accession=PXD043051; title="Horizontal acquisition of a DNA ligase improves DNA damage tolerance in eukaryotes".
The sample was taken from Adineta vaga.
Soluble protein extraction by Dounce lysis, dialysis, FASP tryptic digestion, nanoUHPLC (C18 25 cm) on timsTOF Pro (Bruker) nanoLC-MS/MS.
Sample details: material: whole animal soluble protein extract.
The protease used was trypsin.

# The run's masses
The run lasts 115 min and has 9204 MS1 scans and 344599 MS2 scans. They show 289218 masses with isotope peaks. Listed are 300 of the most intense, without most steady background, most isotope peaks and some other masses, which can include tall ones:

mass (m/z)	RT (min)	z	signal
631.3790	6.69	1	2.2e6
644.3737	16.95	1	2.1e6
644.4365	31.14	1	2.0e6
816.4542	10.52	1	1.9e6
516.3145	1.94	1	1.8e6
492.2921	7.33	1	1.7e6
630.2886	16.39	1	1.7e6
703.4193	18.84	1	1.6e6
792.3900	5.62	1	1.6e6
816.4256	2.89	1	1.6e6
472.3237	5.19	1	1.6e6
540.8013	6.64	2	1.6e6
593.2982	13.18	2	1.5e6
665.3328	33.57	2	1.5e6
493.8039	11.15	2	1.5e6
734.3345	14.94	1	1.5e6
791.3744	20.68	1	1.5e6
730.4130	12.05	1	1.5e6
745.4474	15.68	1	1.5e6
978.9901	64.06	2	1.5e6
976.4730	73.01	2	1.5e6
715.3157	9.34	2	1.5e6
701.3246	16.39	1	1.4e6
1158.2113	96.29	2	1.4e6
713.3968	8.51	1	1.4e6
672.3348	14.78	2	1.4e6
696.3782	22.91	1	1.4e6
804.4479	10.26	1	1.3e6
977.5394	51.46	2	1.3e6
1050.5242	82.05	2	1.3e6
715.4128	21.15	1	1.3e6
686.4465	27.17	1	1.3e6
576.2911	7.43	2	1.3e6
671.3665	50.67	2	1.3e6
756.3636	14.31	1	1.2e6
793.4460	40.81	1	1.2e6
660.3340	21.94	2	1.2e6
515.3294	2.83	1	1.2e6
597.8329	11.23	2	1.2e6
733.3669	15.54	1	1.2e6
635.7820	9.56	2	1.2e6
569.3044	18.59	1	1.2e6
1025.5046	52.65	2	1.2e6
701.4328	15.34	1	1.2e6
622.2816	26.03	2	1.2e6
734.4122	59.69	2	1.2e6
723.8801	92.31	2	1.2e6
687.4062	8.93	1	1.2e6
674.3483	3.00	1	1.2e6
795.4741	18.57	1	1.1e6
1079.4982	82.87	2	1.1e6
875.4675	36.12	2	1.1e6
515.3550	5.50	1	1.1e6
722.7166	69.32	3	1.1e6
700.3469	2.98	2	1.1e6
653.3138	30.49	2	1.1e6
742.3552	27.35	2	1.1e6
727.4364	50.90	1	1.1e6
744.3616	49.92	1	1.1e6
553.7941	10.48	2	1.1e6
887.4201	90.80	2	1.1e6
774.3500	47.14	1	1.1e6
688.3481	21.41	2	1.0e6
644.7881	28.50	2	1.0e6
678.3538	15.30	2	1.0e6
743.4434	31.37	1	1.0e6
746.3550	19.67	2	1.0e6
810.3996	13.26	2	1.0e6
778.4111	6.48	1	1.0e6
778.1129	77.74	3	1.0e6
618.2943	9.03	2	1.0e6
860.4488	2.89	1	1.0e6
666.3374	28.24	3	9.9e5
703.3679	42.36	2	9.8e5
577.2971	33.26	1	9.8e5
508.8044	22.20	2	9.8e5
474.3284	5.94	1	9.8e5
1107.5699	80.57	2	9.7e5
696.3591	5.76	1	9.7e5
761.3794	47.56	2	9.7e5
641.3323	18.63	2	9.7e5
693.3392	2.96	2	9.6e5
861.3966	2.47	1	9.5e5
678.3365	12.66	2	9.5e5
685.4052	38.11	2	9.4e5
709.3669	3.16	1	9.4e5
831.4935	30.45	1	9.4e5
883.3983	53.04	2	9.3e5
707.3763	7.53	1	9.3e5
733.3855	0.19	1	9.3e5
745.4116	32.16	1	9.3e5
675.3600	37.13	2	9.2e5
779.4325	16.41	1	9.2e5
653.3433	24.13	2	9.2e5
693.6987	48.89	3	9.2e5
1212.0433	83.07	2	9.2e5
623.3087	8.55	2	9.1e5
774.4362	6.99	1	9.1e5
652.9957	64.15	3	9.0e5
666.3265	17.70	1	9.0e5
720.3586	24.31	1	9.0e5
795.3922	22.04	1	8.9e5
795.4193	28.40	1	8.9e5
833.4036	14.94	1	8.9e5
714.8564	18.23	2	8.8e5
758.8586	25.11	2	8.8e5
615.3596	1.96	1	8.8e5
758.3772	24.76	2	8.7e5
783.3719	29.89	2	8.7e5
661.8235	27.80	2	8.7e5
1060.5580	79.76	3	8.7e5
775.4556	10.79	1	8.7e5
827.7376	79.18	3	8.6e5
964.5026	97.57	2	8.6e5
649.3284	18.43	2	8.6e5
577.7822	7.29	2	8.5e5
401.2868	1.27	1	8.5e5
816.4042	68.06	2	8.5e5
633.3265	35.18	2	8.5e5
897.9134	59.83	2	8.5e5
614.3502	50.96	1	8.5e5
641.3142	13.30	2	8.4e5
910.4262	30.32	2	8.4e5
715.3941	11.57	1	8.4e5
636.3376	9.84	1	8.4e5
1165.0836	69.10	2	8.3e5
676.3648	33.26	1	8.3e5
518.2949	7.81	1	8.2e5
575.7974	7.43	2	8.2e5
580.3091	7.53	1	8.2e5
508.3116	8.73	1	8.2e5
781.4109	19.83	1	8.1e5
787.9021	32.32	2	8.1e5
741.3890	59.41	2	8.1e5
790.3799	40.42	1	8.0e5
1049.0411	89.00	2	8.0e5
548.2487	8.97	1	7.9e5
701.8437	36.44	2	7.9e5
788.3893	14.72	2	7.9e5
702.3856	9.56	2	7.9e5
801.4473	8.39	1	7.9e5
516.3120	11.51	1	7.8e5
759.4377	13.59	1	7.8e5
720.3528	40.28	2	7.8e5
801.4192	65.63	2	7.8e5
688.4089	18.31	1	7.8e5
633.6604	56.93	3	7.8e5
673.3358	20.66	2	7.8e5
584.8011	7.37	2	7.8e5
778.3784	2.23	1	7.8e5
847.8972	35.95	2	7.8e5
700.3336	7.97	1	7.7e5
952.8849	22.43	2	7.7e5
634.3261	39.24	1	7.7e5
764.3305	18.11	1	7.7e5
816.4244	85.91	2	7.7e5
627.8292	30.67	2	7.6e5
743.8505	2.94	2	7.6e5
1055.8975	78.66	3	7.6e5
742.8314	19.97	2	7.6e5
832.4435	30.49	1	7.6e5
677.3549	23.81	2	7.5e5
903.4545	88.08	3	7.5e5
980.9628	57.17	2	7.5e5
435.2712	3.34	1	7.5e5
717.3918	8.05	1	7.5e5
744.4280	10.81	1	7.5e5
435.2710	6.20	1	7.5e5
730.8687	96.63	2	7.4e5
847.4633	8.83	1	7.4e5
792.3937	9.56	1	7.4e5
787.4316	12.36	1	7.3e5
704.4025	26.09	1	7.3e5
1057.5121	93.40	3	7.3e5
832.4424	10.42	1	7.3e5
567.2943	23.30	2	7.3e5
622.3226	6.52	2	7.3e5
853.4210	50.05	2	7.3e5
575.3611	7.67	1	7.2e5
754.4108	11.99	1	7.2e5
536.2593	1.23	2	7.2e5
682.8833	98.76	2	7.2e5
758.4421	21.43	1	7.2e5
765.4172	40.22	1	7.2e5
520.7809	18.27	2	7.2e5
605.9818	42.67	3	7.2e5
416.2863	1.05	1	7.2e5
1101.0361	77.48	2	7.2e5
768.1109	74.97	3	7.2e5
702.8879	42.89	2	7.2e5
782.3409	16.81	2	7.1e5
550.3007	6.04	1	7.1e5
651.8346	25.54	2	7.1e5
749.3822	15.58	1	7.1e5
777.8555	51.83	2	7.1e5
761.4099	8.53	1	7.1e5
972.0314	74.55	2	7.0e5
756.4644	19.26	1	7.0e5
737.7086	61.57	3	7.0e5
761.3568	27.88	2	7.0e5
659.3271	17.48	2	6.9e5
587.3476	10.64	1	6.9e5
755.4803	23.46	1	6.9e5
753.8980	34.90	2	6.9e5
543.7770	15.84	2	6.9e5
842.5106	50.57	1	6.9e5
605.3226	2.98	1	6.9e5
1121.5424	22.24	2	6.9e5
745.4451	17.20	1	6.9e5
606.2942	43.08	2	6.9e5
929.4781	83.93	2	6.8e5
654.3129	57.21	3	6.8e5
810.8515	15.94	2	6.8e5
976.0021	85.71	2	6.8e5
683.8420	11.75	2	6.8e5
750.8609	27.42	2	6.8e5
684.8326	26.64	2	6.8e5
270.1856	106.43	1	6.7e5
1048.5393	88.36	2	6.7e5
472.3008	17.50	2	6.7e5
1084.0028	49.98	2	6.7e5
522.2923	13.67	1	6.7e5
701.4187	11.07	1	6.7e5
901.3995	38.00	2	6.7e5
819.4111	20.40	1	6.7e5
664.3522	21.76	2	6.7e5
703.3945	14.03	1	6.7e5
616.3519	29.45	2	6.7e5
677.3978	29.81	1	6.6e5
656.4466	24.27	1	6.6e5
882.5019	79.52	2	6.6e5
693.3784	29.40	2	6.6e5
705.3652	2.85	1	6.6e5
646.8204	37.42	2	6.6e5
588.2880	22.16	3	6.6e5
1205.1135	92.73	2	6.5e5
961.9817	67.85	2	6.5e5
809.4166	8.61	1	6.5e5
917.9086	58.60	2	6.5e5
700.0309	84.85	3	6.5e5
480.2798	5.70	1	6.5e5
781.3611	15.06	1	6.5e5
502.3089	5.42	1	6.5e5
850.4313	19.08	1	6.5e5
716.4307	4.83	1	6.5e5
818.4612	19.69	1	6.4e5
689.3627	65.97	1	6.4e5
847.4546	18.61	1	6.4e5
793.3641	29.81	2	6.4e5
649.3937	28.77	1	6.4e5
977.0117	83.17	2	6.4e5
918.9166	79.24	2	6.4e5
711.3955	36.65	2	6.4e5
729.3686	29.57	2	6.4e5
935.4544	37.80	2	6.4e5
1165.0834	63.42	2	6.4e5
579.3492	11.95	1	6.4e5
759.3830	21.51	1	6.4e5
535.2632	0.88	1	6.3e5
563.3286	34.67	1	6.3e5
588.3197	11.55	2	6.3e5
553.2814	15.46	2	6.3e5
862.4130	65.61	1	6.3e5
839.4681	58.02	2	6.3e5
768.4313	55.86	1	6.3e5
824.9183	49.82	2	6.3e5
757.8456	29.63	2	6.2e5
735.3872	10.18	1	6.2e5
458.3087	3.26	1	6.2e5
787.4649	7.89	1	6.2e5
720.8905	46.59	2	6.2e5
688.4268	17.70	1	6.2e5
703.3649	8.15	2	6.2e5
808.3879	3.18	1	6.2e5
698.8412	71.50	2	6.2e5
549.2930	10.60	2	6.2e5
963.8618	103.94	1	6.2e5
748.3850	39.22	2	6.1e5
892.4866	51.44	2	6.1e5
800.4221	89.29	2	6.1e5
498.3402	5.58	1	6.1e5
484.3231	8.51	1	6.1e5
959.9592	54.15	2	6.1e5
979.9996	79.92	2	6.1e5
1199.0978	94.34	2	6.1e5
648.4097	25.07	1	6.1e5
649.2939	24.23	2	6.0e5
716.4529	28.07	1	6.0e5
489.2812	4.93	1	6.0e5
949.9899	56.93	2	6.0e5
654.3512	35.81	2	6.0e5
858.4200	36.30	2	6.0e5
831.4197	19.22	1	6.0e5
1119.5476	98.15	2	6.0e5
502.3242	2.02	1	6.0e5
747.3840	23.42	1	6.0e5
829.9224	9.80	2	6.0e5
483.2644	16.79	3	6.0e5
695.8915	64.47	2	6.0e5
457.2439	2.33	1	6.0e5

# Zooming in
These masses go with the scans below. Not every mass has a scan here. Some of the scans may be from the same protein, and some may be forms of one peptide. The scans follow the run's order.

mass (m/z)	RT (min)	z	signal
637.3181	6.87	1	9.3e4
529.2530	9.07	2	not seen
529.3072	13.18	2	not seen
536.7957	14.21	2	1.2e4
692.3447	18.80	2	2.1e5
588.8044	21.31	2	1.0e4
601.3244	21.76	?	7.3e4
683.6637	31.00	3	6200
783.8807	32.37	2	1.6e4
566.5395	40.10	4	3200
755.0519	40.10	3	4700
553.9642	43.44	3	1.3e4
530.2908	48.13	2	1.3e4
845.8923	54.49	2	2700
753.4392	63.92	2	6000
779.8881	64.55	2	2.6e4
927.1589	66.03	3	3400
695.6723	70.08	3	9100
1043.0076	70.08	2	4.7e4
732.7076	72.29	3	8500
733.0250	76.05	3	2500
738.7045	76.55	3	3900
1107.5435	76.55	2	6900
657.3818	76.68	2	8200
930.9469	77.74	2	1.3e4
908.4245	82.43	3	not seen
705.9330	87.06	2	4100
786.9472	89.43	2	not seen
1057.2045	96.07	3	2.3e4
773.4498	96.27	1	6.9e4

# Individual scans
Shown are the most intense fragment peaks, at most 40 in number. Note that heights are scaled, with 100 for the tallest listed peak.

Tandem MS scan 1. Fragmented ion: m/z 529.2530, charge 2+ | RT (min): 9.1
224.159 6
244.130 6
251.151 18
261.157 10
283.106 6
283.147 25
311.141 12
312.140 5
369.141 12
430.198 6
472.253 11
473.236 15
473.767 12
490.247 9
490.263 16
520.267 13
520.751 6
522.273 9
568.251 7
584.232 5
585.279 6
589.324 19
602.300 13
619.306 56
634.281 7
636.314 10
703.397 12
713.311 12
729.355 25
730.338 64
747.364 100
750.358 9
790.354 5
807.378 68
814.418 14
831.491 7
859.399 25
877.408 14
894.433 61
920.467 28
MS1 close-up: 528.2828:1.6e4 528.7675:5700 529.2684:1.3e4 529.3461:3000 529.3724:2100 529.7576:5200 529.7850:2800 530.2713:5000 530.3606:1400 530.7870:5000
Annotation: none
Top hit: not identified

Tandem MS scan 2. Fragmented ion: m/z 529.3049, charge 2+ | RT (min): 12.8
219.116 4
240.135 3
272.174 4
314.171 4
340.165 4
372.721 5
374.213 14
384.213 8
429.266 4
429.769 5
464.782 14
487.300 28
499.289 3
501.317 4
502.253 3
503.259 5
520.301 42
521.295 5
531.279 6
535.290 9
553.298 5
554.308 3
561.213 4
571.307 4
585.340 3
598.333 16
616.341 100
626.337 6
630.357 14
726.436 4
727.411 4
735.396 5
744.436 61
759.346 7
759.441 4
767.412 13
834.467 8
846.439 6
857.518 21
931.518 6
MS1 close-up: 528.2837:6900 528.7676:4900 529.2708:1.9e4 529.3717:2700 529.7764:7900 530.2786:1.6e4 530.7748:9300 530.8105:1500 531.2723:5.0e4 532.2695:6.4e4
Annotation:
y3	374.213
y4	487.300
y5	616.341
y6	744.436
y6^2+	372.721
y7	857.518
y7^2+	429.266
y8^2+	464.782
b3	314.171
b5	571.307
y5-18	598.333
y6-17	727.411
b5-18	553.298
p-18^2+	520.301
int KEIQ	499.289
Top hit: EALKEIQAR (prob. 99%)
Protein: NLE domain-containing protein (XAT740_LOCUS30436, A0A815FX86, Adineta ricciae)

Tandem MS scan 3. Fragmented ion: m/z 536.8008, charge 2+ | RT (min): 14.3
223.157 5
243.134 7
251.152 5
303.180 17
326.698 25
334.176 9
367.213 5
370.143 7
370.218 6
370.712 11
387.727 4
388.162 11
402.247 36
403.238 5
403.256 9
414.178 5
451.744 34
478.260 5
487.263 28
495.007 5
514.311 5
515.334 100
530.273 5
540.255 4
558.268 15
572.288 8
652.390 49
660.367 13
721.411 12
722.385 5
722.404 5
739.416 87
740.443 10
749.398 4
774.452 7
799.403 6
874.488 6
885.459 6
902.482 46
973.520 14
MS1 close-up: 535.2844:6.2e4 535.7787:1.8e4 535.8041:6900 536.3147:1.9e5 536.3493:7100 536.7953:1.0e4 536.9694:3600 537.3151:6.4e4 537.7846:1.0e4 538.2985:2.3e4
Annotation:
y2	303.180
y3	402.247
y4	515.334
y5	652.390
y5^2+	326.698
y6	739.416
y6^2+	370.218
y7	902.482
y7^2+	451.744
b3	334.176
b5	558.268
y6-18	721.411
y6-17	722.385
y7-17	885.459
b5-18	540.255
a5	530.273
int HI-28	223.157
int HI	251.152
int YSH	388.162
Top hit: IGYSHIVQR (prob. 98%)
Protein: Vacuolar protein sorting-associated protein 16 homolog (IZO911_LOCUS23397, A0A814PL86, Adineta steineri)

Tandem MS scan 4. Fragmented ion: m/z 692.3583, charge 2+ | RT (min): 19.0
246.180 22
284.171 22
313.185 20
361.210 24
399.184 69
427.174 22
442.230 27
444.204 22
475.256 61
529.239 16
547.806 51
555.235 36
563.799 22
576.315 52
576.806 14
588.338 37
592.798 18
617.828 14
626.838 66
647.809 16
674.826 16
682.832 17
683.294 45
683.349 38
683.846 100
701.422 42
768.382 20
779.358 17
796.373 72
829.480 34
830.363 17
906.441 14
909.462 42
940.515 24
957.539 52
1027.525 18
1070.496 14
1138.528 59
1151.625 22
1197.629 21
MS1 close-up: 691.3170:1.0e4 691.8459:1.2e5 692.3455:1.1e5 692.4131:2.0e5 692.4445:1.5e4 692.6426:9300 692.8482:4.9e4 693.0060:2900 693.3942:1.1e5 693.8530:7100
Annotation:
y2	246.180
y3	361.210
y4	475.256
y5	588.338
y6	701.422
y7	829.480
y8	957.539
y9^2+	547.806
y10	1151.625
y10^2+	576.315
y11^2+	626.838
b4	427.174
b5	555.235
b6	683.294
b7	796.373
b8	909.462
b10	1138.528
y8-17	940.515
y11-18^2+	617.828
b7-17	779.358
a4	399.184
a7	768.382
p-18^2+	683.349
p-17^2+	683.846
int INDV	442.230
Top hit: MTGHQQLINDVK (prob. 99%)
Protein: NLE domain-containing protein (XAT740_LOCUS30436, A0A815FX86, Adineta ricciae)

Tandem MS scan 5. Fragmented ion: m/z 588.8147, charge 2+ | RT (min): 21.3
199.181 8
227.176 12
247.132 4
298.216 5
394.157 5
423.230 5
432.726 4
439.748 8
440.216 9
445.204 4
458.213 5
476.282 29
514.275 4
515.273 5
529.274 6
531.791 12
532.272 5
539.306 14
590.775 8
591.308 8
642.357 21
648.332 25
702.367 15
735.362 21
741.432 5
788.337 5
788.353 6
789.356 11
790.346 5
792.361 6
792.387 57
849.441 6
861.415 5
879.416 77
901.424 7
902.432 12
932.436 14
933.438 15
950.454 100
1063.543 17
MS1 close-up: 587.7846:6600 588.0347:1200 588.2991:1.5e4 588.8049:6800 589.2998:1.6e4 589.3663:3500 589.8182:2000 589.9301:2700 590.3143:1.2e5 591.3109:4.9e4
Annotation:
y4	476.282
y5	591.308
y6	648.332
y7	735.362
y8	792.387
y9	879.416
y9^2+	440.216
y10	950.454
y11	1063.543
y11^2+	532.272
b2	227.176
b3	298.216
y9-18	861.415
y10-18	932.436
y10-17	933.438
a2	199.181
Top hit: LLASGSGDTTVR (prob. 99%)
Protein: NLE domain-containing protein (XAT740_LOCUS30436, A0A815FX86, Adineta ricciae)

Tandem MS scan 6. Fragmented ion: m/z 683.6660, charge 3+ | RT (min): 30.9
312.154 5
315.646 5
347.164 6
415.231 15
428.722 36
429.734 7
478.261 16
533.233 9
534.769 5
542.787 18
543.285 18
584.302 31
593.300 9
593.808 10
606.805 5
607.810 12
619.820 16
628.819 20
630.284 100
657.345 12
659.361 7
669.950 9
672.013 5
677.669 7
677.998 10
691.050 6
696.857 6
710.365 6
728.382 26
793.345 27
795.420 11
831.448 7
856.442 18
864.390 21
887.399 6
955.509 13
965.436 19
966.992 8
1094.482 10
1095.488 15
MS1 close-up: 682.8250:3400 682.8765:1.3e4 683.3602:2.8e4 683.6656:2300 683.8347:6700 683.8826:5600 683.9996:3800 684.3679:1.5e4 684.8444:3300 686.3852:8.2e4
Annotation:
y3	347.164
y5	533.233
y6	630.284
y6^2+	315.646
y7	793.345
y8	864.390
y9	965.436
y10	1094.482
b5	657.345
b6	728.382
b7	856.442
b7^2+	428.722
b8	955.509
b8^2+	478.261
b9^2+	542.787
b10^2+	593.300
b11^2+	628.819
b12^2+	710.365
b10-18^2+	584.302
b11-18^2+	619.820
p-18^3+	677.669
p-17^3+	677.998
b9^2+ iso1	543.285
Top hit: RYH[Oxidation]ALAQVETAYPADGDR (prob. 70%)
Protein: Ureidoglycolate lyase (BJG266_LOCUS2308, A0A813P7T3, Adineta steineri), if the peptide is right

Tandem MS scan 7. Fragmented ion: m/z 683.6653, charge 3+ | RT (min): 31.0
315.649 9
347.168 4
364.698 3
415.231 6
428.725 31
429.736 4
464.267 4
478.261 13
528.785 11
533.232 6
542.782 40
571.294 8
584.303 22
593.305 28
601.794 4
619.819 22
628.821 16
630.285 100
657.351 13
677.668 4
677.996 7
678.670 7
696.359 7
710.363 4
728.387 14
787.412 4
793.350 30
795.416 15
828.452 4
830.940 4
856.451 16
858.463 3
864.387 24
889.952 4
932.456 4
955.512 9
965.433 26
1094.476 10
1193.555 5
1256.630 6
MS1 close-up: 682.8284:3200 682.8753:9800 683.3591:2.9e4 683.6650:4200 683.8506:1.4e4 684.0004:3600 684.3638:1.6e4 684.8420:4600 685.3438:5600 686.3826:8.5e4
Annotation:
y3	347.168
y5	533.232
y6	630.285
y6^2+	315.649
y7	793.350
y8	864.387
y9	965.433
y10	1094.476
y11	1193.555
b5	657.351
b6	728.387
b6^2+	364.698
b7	856.451
b7^2+	428.725
b8	955.512
b8^2+	478.261
b9^2+	542.782
b10^2+	593.305
b11	1256.630
b11^2+	628.821
b12^2+	710.363
b10-18^2+	584.303
b11-18^2+	619.819
a7	828.452
p-18^3+	677.668
p-17^3+	677.996
Top hit: RYH[Oxidation]ALAQVETAYPADGDR (prob. 70%)
Protein: Ureidoglycolate lyase (BJG266_LOCUS2308, A0A813P7T3, Adineta steineri), if the peptide is right

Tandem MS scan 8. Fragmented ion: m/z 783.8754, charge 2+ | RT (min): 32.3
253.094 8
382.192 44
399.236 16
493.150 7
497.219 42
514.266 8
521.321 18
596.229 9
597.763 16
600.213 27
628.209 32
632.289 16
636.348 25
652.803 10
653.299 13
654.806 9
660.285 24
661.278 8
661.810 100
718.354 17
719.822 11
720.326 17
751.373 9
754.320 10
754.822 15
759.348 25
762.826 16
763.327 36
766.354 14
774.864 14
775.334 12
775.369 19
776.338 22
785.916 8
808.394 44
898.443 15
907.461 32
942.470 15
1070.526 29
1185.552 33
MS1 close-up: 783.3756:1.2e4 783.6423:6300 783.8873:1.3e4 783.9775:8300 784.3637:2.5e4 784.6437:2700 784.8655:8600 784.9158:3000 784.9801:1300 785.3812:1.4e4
Annotation:
y4	521.321
y5	636.348
y6	751.373
y7	808.394
y8	907.461
y9	1070.526
y10	1185.552
y11^2+	661.810
y12^2+	718.354
b3	382.192
b4	497.219
b5	660.285
b6	759.348
y11-18^2+	652.803
y11-17^2+	653.299
a5	632.289
p-18^2+	774.864
p-17^2+	775.369
int HD	253.094
Top hit: MLHDYVGDDAFRK (prob. 75%)

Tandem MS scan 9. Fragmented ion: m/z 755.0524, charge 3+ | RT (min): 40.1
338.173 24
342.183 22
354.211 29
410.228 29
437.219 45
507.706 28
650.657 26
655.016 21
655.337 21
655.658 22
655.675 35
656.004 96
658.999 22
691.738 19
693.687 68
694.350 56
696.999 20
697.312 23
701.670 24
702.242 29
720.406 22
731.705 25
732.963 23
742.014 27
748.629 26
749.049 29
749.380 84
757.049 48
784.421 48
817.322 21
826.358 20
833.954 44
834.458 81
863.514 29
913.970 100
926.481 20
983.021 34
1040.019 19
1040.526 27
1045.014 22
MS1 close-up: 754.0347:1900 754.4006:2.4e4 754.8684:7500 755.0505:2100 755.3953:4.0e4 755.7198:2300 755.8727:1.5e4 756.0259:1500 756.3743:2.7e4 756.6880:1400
Annotation:
y8	863.514
y13^2+	784.421
y14^2+	833.954
y15^2+	913.970
y16^3+	655.337
y17^2+	1040.019
b4	437.219
b18^2+	1045.014
y3-17	354.211
p-18^3+	749.049
p-17^3+	749.380
y16^3+ iso1	655.675
y14^2+ iso1	834.458
y17^2+ iso1	1040.526
Top hit: ALDHC[Carbamidomethyl]VEQQYRPNAPIPVR (prob. 45%) or ALDHC[Carbamidomethyl]VEQQYRPNAPLPVR (prob. 45%)
I/L variants: identical fragment masses.
Protein: Alcohol dehydrogenase iron-type/glycerol dehydrogenase GldA domain-containing protein (EDS130_LOCUS22480, A0A813TSE3, Adineta ricciae)

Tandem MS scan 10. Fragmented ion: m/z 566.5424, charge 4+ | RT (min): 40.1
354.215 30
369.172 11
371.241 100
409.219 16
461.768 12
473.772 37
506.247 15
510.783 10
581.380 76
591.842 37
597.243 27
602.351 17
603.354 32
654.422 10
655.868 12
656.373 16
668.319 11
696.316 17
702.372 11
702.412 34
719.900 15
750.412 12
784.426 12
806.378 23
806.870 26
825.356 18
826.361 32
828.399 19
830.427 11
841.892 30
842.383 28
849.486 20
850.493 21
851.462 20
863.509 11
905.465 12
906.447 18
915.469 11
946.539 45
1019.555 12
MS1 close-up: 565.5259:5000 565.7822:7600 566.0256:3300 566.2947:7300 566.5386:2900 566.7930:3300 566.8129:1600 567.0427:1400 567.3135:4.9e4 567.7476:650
Annotation:
y3	371.241
y5	581.380
y8	863.509
y10^2+	591.842
y11^2+	655.868
y12^2+	719.900
y13^2+	784.426
b5	597.243
b6	696.316
b7	825.356
b13^2+	806.378
b14^2+	841.892
y3-17	354.215
y15-17^2+	905.465
a6	668.319
y11^2+ iso1	656.373
Top hit: ALDHC[Carbamidomethyl]VEQQYRPNAPIPVR (prob. 50%) or ALDHC[Carbamidomethyl]VEQQYRPNAPLPVR (prob. 50%)
I/L variants: identical fragment masses.
Protein: Alcohol dehydrogenase iron-type/glycerol dehydrogenase GldA domain-containing protein (EDS130_LOCUS22480, A0A813TSE3, Adineta ricciae)

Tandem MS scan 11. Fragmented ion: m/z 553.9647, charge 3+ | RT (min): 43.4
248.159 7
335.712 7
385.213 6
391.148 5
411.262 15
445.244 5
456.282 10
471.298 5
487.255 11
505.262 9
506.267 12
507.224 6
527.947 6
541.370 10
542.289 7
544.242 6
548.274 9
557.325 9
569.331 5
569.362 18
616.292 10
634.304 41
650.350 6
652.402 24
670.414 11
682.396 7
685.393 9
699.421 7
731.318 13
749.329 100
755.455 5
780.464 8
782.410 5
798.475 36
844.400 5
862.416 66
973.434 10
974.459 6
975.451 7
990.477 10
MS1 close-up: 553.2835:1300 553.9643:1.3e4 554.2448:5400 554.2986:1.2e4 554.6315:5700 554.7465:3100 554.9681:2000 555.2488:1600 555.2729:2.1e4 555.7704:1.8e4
Annotation: none
Top hit: unknown

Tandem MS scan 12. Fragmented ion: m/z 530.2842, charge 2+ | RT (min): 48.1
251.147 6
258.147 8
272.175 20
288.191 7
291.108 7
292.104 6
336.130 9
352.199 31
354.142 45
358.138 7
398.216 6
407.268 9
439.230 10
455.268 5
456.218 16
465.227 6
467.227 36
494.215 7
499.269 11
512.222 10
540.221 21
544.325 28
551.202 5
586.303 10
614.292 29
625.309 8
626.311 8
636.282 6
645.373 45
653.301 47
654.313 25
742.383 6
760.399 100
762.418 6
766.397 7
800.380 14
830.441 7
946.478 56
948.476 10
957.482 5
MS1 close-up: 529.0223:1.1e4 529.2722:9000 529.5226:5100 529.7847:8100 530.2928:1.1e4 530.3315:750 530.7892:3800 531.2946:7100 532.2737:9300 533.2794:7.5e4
Annotation:
y3	407.268
y4	544.325
y5	645.373
y6	760.399
y7	946.478
b5	653.301
y6-18	742.383
y7-17^2+	465.227
a2	272.175
a5	625.309
int DTH-18	336.130
int THL	352.199
int DTH	354.142
int HLF	398.216
int DTHL	467.227
int THLF	499.269
int WDTH	540.221
Top hit: IWDTHLFK (prob. 99%)
Protein: NLE domain-containing protein (XAT740_LOCUS30436, A0A815FX86, Adineta ricciae)

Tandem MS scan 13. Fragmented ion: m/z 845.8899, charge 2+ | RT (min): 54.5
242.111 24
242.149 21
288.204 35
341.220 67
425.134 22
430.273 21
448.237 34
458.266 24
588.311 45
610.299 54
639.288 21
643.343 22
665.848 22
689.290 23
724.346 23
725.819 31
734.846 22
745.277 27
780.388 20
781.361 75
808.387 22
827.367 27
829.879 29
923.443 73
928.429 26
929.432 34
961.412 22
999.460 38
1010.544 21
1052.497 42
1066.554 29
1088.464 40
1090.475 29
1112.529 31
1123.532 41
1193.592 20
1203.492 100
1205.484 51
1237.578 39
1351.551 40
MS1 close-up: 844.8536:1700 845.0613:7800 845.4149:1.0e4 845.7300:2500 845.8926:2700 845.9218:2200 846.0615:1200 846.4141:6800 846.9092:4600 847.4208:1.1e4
Annotation:
y4	610.299
y5	724.346
y6	781.361
y7	928.429
y8	1088.464
y9	1203.492
b2	242.149
b3	341.220
Top hit: IQVFDC[Carbamidomethyl]FGNYHYK (prob. 99%)
Protein: TIR domain-containing protein (EDS130_LOCUS8694, A0A813Y7K4, Adineta ricciae)

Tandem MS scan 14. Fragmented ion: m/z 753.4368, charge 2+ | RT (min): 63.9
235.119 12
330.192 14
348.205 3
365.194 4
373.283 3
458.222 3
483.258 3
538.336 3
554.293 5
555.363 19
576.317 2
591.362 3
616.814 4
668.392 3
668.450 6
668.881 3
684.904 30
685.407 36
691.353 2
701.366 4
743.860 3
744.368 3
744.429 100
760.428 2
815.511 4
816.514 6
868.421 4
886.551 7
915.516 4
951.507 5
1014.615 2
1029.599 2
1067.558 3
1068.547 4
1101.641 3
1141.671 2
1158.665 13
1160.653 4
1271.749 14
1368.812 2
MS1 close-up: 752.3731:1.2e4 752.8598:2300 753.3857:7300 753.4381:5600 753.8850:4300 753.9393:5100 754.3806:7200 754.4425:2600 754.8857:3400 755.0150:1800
Annotation: none
Top hit: no reliable match

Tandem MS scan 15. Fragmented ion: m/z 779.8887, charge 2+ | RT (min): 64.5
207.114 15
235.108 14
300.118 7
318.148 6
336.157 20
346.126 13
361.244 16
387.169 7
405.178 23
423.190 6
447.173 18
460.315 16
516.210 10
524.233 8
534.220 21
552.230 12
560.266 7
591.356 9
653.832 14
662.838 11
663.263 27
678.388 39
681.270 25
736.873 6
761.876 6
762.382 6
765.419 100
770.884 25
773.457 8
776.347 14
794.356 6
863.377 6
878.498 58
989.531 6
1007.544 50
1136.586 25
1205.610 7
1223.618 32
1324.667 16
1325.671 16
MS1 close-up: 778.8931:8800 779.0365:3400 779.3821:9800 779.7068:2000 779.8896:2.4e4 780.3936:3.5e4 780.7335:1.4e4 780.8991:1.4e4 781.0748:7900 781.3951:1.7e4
Annotation:
y3	361.244
y4	460.315
y5	591.356
y6	678.388
y7	765.419
y8	878.498
y9	1007.544
y10	1136.586
y11	1223.618
y12	1324.667
y12^2+	662.838
b2	235.108
b3	336.157
b4	423.190
b5	552.230
b6	681.270
b7	794.356
y9-18	989.531
y11-18	1205.610
y12-18^2+	653.832
b3-18	318.148
b4-18	405.178
b5-18	534.220
b6-18	663.263
b7-18	776.347
b8-18	863.377
a2	207.114
a5	524.233
p-18^2+	770.884
int SEE	346.126
int TSEE	447.173
y12 iso1	1325.671
Top hit: SFTSEEISSMVLTK (prob. 75%)

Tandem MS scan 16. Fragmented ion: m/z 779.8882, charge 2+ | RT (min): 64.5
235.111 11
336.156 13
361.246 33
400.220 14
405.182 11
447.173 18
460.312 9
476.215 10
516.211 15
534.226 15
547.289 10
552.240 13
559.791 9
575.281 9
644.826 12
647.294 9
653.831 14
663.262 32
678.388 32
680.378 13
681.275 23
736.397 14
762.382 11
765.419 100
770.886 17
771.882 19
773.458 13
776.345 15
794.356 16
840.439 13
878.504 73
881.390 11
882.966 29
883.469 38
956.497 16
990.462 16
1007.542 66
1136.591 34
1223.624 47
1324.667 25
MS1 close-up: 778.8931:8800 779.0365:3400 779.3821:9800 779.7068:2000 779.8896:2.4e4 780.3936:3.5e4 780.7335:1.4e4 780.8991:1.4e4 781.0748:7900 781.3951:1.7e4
Annotation:
y3	361.246
y4	460.312
y6	678.388
y7	765.419
y8	878.504
y9	1007.542
y10	1136.591
y11	1223.624
y12	1324.667
b2	235.111
b3	336.156
b6	681.275
b7	794.356
b8	881.390
y10-18^2+	559.791
y12-18^2+	653.831
b4-18	405.182
b5-18	534.226
b6-18	663.262
b7-18	776.345
p-18^2+	770.886
int TSEE	447.173
Top hit: SFTSEEISSMVLTK (prob. 75%)

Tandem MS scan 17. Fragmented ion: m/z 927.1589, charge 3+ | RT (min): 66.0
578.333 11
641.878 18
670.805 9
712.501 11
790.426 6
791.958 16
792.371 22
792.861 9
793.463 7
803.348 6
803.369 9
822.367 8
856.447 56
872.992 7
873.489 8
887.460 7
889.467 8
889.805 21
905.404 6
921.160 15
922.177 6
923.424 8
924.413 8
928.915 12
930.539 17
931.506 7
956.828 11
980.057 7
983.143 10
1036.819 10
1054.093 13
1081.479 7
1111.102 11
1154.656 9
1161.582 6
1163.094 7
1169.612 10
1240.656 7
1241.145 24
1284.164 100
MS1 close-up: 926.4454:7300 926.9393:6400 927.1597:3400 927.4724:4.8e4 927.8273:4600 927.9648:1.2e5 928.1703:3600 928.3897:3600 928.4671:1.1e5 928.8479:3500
Annotation:
y10	1154.656
y11^2+	641.878
y14^2+	872.992
y16^2+	980.057
y18^2+	1111.102
y21^2+	1240.656
y22^2+	1284.164
y22^3+	856.447
y23^3+	889.467
p-18^3+	921.160
y14^2+ iso1	873.489
y23^3+ iso1	889.805
Top hit: LVSGSDDFTLYLWKPETDKKPLAR (prob. 90%)
Protein: NLE domain-containing protein (XAT740_LOCUS30436, A0A815FX86, Adineta ricciae)

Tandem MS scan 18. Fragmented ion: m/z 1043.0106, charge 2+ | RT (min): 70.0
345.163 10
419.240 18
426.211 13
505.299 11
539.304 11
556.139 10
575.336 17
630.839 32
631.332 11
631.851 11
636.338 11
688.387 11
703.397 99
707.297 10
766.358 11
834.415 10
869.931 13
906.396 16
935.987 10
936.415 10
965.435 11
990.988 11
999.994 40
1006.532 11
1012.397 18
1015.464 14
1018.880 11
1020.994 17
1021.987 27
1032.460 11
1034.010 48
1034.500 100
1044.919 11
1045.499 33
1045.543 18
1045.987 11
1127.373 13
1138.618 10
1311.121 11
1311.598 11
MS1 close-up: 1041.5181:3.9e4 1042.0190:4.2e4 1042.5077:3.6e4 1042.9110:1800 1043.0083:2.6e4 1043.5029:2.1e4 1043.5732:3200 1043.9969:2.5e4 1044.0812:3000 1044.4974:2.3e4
Annotation:
y3	419.240
y4	575.336
y5	703.397
y10^2+	630.839
b9-18	906.396
p-18^2+	1034.010
p-17^2+	1034.500
Top hit: EAFASFGDVIETDQRPFR (prob. 60%)
Protein: Ureidoglycolate lyase (BJG266_LOCUS2308, A0A813P7T3, Adineta steineri), if the peptide is right

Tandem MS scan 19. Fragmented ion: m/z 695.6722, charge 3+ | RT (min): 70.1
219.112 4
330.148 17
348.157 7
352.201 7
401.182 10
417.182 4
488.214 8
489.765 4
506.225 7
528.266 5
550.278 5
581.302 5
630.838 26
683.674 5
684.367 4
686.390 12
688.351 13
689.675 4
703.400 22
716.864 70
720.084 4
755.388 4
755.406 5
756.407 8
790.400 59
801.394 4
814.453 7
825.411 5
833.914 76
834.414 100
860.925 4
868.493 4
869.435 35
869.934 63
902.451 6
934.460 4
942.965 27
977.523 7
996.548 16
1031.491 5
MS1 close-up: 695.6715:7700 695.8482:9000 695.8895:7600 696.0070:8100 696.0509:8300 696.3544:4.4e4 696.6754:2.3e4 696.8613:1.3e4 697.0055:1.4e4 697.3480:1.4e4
Annotation:
y5	703.400
y5^2+	352.201
y9^2+	581.302
y10^2+	630.838
y11^2+	688.351
y12^2+	716.864
y13^2+	790.400
y14^2+	833.914
y15^2+	869.435
y16^2+	942.965
b3	348.157
b5	506.225
y6-17	801.394
y7-17	902.451
y8-17	1031.491
y14-17^2+	825.411
y15-17^2+	860.925
y16-17^2+	934.460
b3-18	330.148
b4-18	401.182
b5-18	488.214
p-18^3+	689.675
int AF	219.112
y14^2+ iso1	834.414
y15^2+ iso1	869.934
Top hit: EAFASFGDVIETDQRPFR (prob. 99%)
Protein: Ureidoglycolate lyase (BJG266_LOCUS2308, A0A813P7T3, Adineta steineri)

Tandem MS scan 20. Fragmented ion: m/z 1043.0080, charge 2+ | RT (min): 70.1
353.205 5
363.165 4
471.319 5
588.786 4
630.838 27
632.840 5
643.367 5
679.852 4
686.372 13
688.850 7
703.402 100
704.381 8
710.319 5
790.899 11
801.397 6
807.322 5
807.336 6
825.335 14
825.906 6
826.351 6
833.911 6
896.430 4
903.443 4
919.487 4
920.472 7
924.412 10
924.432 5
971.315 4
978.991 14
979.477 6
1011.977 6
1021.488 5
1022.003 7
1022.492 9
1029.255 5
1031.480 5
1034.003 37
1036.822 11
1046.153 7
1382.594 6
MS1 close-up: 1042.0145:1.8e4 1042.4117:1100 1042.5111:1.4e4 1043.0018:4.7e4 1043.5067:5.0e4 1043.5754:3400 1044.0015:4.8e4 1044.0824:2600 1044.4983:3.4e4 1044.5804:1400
The same neutral mass as scan 19, in a different charge state and at about the same time. The peaks in common include that scan's y5, y10^2+ and y14^2+.
Annotation:
y5	703.402
y7	919.487
y10^2+	630.838
y14^2+	833.911
b7	710.319
b8	825.335
b9	924.412
b13	1382.594
y5-17	686.372
y6-17	801.397
y8-17	1031.480
b8-18	807.336
p-18^2+	1034.003
int ASFG	363.165
Top hit: EAFASFGDVIETDQRPFR (prob. 90%)
Protein: Ureidoglycolate lyase (BJG266_LOCUS2308, A0A813P7T3, Adineta steineri)

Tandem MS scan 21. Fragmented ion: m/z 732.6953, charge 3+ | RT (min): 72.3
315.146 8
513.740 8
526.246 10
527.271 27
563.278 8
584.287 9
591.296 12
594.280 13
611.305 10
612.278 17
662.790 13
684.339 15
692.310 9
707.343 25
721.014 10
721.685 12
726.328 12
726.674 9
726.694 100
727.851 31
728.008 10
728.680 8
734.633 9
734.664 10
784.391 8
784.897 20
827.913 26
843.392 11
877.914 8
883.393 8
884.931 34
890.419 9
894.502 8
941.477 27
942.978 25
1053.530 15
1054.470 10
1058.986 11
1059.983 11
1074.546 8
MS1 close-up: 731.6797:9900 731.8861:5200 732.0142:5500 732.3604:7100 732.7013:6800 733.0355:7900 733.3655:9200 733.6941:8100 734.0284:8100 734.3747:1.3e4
Annotation:
y7	843.392
y9	1053.530
y9^2+	527.271
y10^2+	591.296
y11^2+	684.339
y12^2+	727.851
y13^2+	784.391
y14^2+	827.913
y15^2+	884.931
y16^2+	941.477
b2	315.146
b5-18	611.305
b5-17	612.278
p-18^3+	726.694
Top hit: QWINSLSWQPLHLNGSC[Carbamidomethyl]R (prob. 99%)
Protein: NLE domain-containing protein (XAT740_LOCUS30436, A0A815FX86, Adineta ricciae)

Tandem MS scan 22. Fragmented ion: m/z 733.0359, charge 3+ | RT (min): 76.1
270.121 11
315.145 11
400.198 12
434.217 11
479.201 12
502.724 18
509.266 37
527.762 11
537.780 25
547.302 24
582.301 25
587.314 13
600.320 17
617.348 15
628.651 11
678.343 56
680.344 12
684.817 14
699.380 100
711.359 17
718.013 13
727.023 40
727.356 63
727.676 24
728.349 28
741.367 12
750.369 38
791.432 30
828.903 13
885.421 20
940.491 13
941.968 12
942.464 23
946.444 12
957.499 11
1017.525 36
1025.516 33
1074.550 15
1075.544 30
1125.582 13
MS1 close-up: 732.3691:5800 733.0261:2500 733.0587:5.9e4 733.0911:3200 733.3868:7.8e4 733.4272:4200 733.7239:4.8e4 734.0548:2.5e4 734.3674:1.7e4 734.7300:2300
Annotation:
y4	479.201
y9^2+	527.762
y11^2+	684.817
y12^2+	728.349
y15^2+	885.421
y16^2+	941.968
b2	315.145
p-18^3+	727.023
p-17^3+	727.356
y16^2+ iso1	942.464
Top hit: QWINSLSWQPLHLDGSC[Carbamidomethyl]R (prob. 90%)
Protein: NLE domain-containing protein (XAT740_LOCUS30436, A0A815FX86, Adineta ricciae) (or a close relative)
Further peaks fit a co-eluting peptide: YHVTVVPGDGVGPELMLC[Carbamidomethyl]VR, 3+, precursor 733.37. Ions: b3 400.198, y3 434.217, y4 547.302, y5 678.343, b6 699.380, y6 791.432, y8 1017.525, y9 1074.550

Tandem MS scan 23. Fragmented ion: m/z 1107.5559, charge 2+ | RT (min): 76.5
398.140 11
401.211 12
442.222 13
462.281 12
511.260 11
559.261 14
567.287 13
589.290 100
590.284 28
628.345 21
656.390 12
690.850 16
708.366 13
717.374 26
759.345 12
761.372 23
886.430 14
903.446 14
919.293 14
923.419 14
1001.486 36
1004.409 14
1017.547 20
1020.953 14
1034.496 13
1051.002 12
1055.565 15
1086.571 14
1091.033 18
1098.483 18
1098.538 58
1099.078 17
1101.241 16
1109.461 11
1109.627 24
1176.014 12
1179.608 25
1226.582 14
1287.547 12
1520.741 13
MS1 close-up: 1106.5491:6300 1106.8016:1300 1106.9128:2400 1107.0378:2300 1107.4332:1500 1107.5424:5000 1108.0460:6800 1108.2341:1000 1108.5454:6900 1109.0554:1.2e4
Annotation:
y5	589.290
y6	717.374
y7	903.446
y9	1179.608
y17^2+	1001.486
y18^2+	1051.002
b18^2+	1034.496
y7-17	886.430
p-18^2+	1098.538
Top hit: LVSGSDDFTLYLWKPETDK (prob. 90%)
Protein: NLE domain-containing protein (XAT740_LOCUS30436, A0A815FX86, Adineta ricciae)

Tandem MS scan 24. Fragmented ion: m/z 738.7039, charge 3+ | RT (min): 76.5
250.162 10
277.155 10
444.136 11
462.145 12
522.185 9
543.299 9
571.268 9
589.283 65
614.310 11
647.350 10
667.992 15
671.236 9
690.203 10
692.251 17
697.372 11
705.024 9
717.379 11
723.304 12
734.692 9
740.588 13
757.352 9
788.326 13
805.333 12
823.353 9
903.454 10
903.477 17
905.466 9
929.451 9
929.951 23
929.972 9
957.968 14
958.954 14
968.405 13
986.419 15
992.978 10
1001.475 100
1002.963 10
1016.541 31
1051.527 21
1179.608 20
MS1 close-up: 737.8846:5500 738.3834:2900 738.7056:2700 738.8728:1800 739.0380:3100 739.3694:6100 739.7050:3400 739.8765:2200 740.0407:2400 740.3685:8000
Same neutral mass as scan 23, in a different charge state and at about the same time. Recurring here: that scan's y5, y6, y7, y9 and y17^2+.
Annotation:
y5	589.283
y6	717.379
y7	903.454
y8	1016.541
y9	1179.608
y11^2+	697.372
y15^2+	929.451
y16^2+	957.968
y17^2+	1001.475
y5-18	571.268
int LY	277.155
Top hit: LVSGSDDFTLYLWKPETDK (prob. 99%)
Protein: NLE domain-containing protein (XAT740_LOCUS30436, A0A815FX86, Adineta ricciae)

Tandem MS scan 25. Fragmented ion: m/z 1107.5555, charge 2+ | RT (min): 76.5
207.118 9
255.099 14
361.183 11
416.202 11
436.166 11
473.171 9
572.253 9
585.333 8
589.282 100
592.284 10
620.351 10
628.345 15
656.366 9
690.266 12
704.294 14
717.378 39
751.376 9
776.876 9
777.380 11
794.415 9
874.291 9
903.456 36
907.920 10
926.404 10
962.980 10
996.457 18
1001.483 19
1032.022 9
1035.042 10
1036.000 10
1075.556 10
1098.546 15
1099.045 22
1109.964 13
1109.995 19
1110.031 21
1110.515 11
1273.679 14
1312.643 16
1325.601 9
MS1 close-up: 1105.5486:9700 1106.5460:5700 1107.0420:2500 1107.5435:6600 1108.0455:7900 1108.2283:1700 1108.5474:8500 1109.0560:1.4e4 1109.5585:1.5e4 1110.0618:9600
Same precursor as scan 23 and at about the same time. The peaks in common include scan 23's y5, y6, y7 and y17^2+.
Annotation:
y5	589.282
y6	717.378
y7	903.456
y17^2+	1001.483
y5-17	572.253
p-18^2+	1098.546
p-17^2+	1099.045
Top hit: LVSGSDDFTLYLWKPETDK (prob. 60%)
Protein: NLE domain-containing protein (XAT740_LOCUS30436, A0A815FX86, Adineta ricciae), if the peptide is right

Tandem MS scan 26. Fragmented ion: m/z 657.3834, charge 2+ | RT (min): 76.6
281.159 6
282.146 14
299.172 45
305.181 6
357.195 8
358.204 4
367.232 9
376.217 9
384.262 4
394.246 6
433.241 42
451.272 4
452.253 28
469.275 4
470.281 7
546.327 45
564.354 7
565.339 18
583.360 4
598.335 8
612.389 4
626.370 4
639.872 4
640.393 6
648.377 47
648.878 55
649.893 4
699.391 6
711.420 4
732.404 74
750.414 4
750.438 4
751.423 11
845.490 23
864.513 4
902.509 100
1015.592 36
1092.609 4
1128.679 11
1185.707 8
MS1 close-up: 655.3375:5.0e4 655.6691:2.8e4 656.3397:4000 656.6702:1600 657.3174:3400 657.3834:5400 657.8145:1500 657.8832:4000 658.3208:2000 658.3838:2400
Annotation:
y3	305.181
y4	376.217
y5	433.241
y6	546.327
y7	732.404
y8	845.490
y9	902.509
y10	1015.592
y11	1128.679
y12	1185.707
b3	299.172
b5	469.275
y4-18	358.204
b3-18	281.159
b3-17	282.146
b4-18	394.246
b5-18	451.272
b5-17	452.253
b6-18	564.354
b6-17	565.339
b7-18	750.438
b11-18	1092.609
p-18^2+	648.377
int GLW	357.195
p-18^2+ iso1	648.878
Top hit: QGLIGLWIGATGK (prob. 99%)
Protein: NLE domain-containing protein (XAT740_LOCUS30436, A0A815FX86, Adineta ricciae)

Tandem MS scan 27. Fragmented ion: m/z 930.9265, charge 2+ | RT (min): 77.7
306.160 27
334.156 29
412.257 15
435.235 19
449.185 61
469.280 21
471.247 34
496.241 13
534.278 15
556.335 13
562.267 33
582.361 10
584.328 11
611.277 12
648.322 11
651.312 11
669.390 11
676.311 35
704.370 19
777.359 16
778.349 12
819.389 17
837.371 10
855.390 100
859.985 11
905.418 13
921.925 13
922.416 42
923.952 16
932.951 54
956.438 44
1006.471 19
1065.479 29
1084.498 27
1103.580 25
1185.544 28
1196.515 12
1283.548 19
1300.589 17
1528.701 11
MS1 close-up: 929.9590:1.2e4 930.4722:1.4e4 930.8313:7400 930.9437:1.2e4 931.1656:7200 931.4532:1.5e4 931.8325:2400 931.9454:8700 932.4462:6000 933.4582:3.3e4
Annotation:
y4	496.241
y7	855.390
y8	956.438
y9	1084.498
y10	1185.544
b2	334.156
b3	449.185
b4	562.267
b5	676.311
b6	777.359
b7	905.418
b8	1006.471
a2	306.160
p-18^2+	921.925
p-17^2+	922.416
Top hit: FWDLNTQTPFDEYGK (prob. 99%)
Protein: NLE domain-containing protein (XAT740_LOCUS30436, A0A815FX86, Adineta ricciae)

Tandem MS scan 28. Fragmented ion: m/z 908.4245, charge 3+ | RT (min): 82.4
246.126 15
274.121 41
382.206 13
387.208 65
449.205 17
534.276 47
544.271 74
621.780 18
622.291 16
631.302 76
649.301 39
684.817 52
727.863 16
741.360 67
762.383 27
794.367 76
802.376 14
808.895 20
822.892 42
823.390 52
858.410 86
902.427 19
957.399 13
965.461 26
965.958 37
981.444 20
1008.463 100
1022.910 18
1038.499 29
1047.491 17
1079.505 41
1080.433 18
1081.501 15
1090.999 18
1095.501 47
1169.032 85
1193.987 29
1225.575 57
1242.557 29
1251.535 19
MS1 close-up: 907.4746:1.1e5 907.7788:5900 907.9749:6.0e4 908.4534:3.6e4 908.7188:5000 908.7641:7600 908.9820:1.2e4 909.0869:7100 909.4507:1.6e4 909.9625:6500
Annotation:
y5	544.271
y6	631.302
y7	794.367
y9	1008.463
y10	1079.505
y11	1242.557
y11^2+	621.780
y18^2+	981.444
y20^2+	1095.501
y21^2+	1169.032
y22^2+	1225.575
b2	274.121
b3	387.208
b4	534.276
b5	649.301
b6	762.383
b12^2+	684.817
b13^2+	741.360
b14^2+	822.892
b15^2+	858.410
b17^2+	965.461
b19-18^2+	1081.501
a2	246.126
p-18^3+	902.427
int YAVD	449.205
b14^2+ iso1	823.390
b17^2+ iso1	965.958
Top hit: C[Carbamidomethyl]LLFDLPGHADEIYAVDYSPDGQK (prob. 99%)
Protein: NLE domain-containing protein (XAT740_LOCUS30436, A0A815FX86, Adineta ricciae)

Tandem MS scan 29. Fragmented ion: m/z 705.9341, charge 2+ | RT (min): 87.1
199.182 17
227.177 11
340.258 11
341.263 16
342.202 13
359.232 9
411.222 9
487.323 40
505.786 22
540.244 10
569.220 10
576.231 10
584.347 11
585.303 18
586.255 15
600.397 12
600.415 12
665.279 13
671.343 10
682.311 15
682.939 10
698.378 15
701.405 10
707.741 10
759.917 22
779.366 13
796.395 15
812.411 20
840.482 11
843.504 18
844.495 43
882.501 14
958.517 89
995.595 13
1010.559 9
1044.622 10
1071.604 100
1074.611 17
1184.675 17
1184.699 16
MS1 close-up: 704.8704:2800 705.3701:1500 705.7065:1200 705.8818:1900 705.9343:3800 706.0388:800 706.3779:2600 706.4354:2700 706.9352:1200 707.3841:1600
Annotation:
y4	487.323
y5	600.415
y7	843.504
y8	958.517
y9	1071.604
y10	1184.699
b2	227.177
b3	340.258
a2	199.182
int ILD	342.202
Top hit: LLILDNELNLLK (prob. 99%)
Protein: TIR domain-containing protein (EDS130_LOCUS8694, A0A813Y7K4, Adineta ricciae)

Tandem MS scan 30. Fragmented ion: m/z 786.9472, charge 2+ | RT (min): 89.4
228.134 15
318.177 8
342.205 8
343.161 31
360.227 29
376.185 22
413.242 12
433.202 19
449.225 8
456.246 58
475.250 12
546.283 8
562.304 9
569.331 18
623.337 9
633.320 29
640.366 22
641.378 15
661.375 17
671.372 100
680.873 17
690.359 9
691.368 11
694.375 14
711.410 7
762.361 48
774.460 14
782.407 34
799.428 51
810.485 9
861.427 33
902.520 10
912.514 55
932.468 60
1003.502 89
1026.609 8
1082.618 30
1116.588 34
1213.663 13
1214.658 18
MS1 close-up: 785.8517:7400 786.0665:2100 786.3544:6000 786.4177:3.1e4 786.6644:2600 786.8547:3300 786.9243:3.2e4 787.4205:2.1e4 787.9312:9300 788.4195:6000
Annotation:
y4	376.185
y5	475.250
y7	671.372
y8	799.428
y9	912.514
y11	1082.618
y12	1213.663
y13^2+	680.873
b3	360.227
b6	661.375
b7	774.460
b8	902.520
y8-17	782.407
int LFMG	449.225
y12 iso1	1214.658
Top hit: VLFMGLLQPVVDGGK (prob. 99%)
Protein: NADH-ubiquinone oxidoreductase chain 1 (ND1, J7KL38, Adineta vaga)

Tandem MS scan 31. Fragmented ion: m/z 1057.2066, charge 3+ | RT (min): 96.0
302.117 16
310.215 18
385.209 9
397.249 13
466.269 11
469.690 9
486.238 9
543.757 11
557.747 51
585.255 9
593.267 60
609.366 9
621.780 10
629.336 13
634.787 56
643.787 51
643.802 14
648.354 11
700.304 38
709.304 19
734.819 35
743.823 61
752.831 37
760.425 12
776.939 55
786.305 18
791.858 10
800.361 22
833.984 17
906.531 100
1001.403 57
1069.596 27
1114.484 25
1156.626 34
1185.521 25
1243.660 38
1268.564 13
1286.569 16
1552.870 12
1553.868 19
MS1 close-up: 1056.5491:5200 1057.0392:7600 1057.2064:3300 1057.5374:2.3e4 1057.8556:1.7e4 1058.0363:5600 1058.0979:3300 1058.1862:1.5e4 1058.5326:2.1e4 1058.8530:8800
Annotation:
y5	609.366
y8	906.531
y9	1069.596
y10	1156.626
y11	1243.660
y14	1552.870
y14^2+	776.939
int LPV	310.215
int PSLS	385.209
int PVLS	397.249
y14 iso1	1553.868
Top hit: C[Carbamidomethyl]PVNANDVNTAVM[Oxidation]TLPVLSSYPSLSLYVK isolated at M+1 (prob. 30%) or C[Carbamidomethyl]PVNANDVN[Deamidated]TAVM[Oxidation]TLPVLSSYPSLSLYVK (prob. 10%) or C[Carbamidomethyl]PVNAN[Deamidated]DVNTAVM[Oxidation]TLPVLSSYPSLSLYVK (prob. 5%) or C[Carbamidomethyl]PVN[Deamidated]ANDVNTAVM[Oxidation]TLPVLSSYPSLSLYVK (prob. 5%)
The extra dalton could be deamidation or an isotope peak.
Protein: MD-2-related lipid-recognition domain-containing protein (XAT740_LOCUS30798, A0A815GGK7, Adineta ricciae), if the peptide is right

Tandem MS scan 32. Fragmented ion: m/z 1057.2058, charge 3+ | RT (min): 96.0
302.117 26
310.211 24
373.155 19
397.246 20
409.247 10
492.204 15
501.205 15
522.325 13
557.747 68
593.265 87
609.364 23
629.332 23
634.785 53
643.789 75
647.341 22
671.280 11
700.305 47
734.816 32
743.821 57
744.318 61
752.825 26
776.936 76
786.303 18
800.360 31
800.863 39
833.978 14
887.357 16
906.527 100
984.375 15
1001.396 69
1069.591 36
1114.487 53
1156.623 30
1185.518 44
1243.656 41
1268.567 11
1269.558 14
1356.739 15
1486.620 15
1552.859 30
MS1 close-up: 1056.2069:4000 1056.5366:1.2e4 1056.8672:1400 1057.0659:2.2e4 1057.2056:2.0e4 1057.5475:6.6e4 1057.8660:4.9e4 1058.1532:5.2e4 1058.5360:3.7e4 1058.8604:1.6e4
Annotation:
y3	409.247
y4	522.325
y5	609.364
y8	906.527
y9	1069.591
y10	1156.623
y11	1243.656
y12	1356.739
y14	1552.859
y14^2+	776.936
b3	373.155
b14-17	1486.620
int LPV	310.211
int PVLS	397.246
int PVLSSY	647.341
Top hit: C[Carbamidomethyl]P[Oxidation]VNANDVNTAVMTLPVLSSYPSLSLYVK isolated at M+1 (prob. 20%) or C[Carbamidomethyl]PVNANDVN[Deamidated]TAVM[Oxidation]TLPVLSSYPSLSLYVK (prob. 20%) or C[Carbamidomethyl]PVNANDVNTAVM[Oxidation]TLPVLSSYPSLSLYVK isolated at M+1 (prob. 20%) or C[Carbamidomethyl]PVN[Deamidated]ANDVNTAVM[Oxidation]TLPVLSSYPSLSLYVK (prob. 15%)
Protein: MD-2-related lipid-recognition domain-containing protein (XAT740_LOCUS30798, A0A815GGK7, Adineta ricciae), if the peptide is right

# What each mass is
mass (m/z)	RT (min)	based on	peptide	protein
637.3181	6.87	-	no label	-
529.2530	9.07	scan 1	no label	-
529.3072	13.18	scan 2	EALKEIQAR	NLE domain-containing protein (A0A815FX86)
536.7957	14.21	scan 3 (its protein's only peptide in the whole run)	IGYSHIVQR	Vacuolar protein sorting-associated protein 16 homolog (A0A814PL86) (rests on one peptide)
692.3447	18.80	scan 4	MTGHQQLINDVK	NLE domain-containing protein (A0A815FX86)
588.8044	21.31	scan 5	LLASGSGDTTVR	NLE domain-containing protein (A0A815FX86)
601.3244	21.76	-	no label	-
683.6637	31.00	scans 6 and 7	RYH[Oxidation]ALAQVETAYPADGDR (uncertain)	Ureidoglycolate lyase (A0A813P7T3), if the peptide is right
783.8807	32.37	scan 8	MLHDYVGDDAFRK (uncertain)	-
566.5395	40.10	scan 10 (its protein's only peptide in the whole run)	ALDHC[Carbamidomethyl]VEQQYRPNAPIPVR (I or L uncertain)	Alcohol dehydrogenase iron-type/glycerol dehydrogenase GldA domain-containing protein (A0A813TSE3) (rests on one peptide)
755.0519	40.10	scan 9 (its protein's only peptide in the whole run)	ALDHC[Carbamidomethyl]VEQQYRPNAPIPVR (I or L uncertain)	Alcohol dehydrogenase iron-type/glycerol dehydrogenase GldA domain-containing protein (A0A813TSE3) (rests on one peptide)
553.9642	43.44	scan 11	no label	-
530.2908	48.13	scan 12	IWDTHLFK	NLE domain-containing protein (A0A815FX86)
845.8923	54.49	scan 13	IQVFDC[Carbamidomethyl]FGNYHYK	TIR domain-containing protein (A0A813Y7K4)
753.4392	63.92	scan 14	no label	-
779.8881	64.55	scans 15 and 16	SFTSEEISSMVLTK (uncertain)	-
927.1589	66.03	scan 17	LVSGSDDFTLYLWKPETDKKPLAR	NLE domain-containing protein (A0A815FX86)
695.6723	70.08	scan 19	EAFASFGDVIETDQRPFR	Ureidoglycolate lyase (A0A813P7T3)
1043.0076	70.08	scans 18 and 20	EAFASFGDVIETDQRPFR	Ureidoglycolate lyase (A0A813P7T3)
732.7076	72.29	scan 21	QWINSLSWQPLHLNGSC[Carbamidomethyl]R	NLE domain-containing protein (A0A815FX86)
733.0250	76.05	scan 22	QWINSLSWQPLHLDGSC[Carbamidomethyl]R	NLE domain-containing protein (A0A815FX86) (or a close relative)
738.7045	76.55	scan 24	LVSGSDDFTLYLWKPETDK	NLE domain-containing protein (A0A815FX86)
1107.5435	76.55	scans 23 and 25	LVSGSDDFTLYLWKPETDK	NLE domain-containing protein (A0A815FX86)
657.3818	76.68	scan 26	QGLIGLWIGATGK	NLE domain-containing protein (A0A815FX86)
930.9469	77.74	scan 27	FWDLNTQTPFDEYGK	NLE domain-containing protein (A0A815FX86)
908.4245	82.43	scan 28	C[Carbamidomethyl]LLFDLPGHADEIYAVDYSPDGQK	NLE domain-containing protein (A0A815FX86)
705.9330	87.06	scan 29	LLILDNELNLLK	TIR domain-containing protein (A0A813Y7K4)
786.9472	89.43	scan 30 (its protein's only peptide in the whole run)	VLFMGLLQPVVDGGK	ND1 (rests on one peptide)
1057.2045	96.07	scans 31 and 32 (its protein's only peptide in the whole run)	C[Carbamidomethyl]PVNANDVNTAVM[Oxidation]TLPVLSSYPSLSLYVK isolated at M+1 (only a guess)	MD-2-related lipid-recognition domain-containing protein (A0A815GGK7), if the peptide is right (rests on one peptide)
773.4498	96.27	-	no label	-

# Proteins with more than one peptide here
- Scans 2, 4, 5, 12, 17, 21, 22, 23, 24, 26, 27 and 28: 11 peptides of NLE domain-containing protein (XAT740_LOCUS30436, A0A815FX86, Adineta ricciae). These scans cover residues 51-59, 231-257, 281-293, 305-322, 335-342, 453-488 and 556-579 of its 594 residues. 1 of the peptides could also come from a close relative. Scan 25 may belong here too.
- Scans 13 and 29: 2 peptides of TIR domain-containing protein (EDS130_LOCUS8694, A0A813Y7K4, Adineta ricciae). These scans cover residues 428-439 and 576-588 of its 677 residues.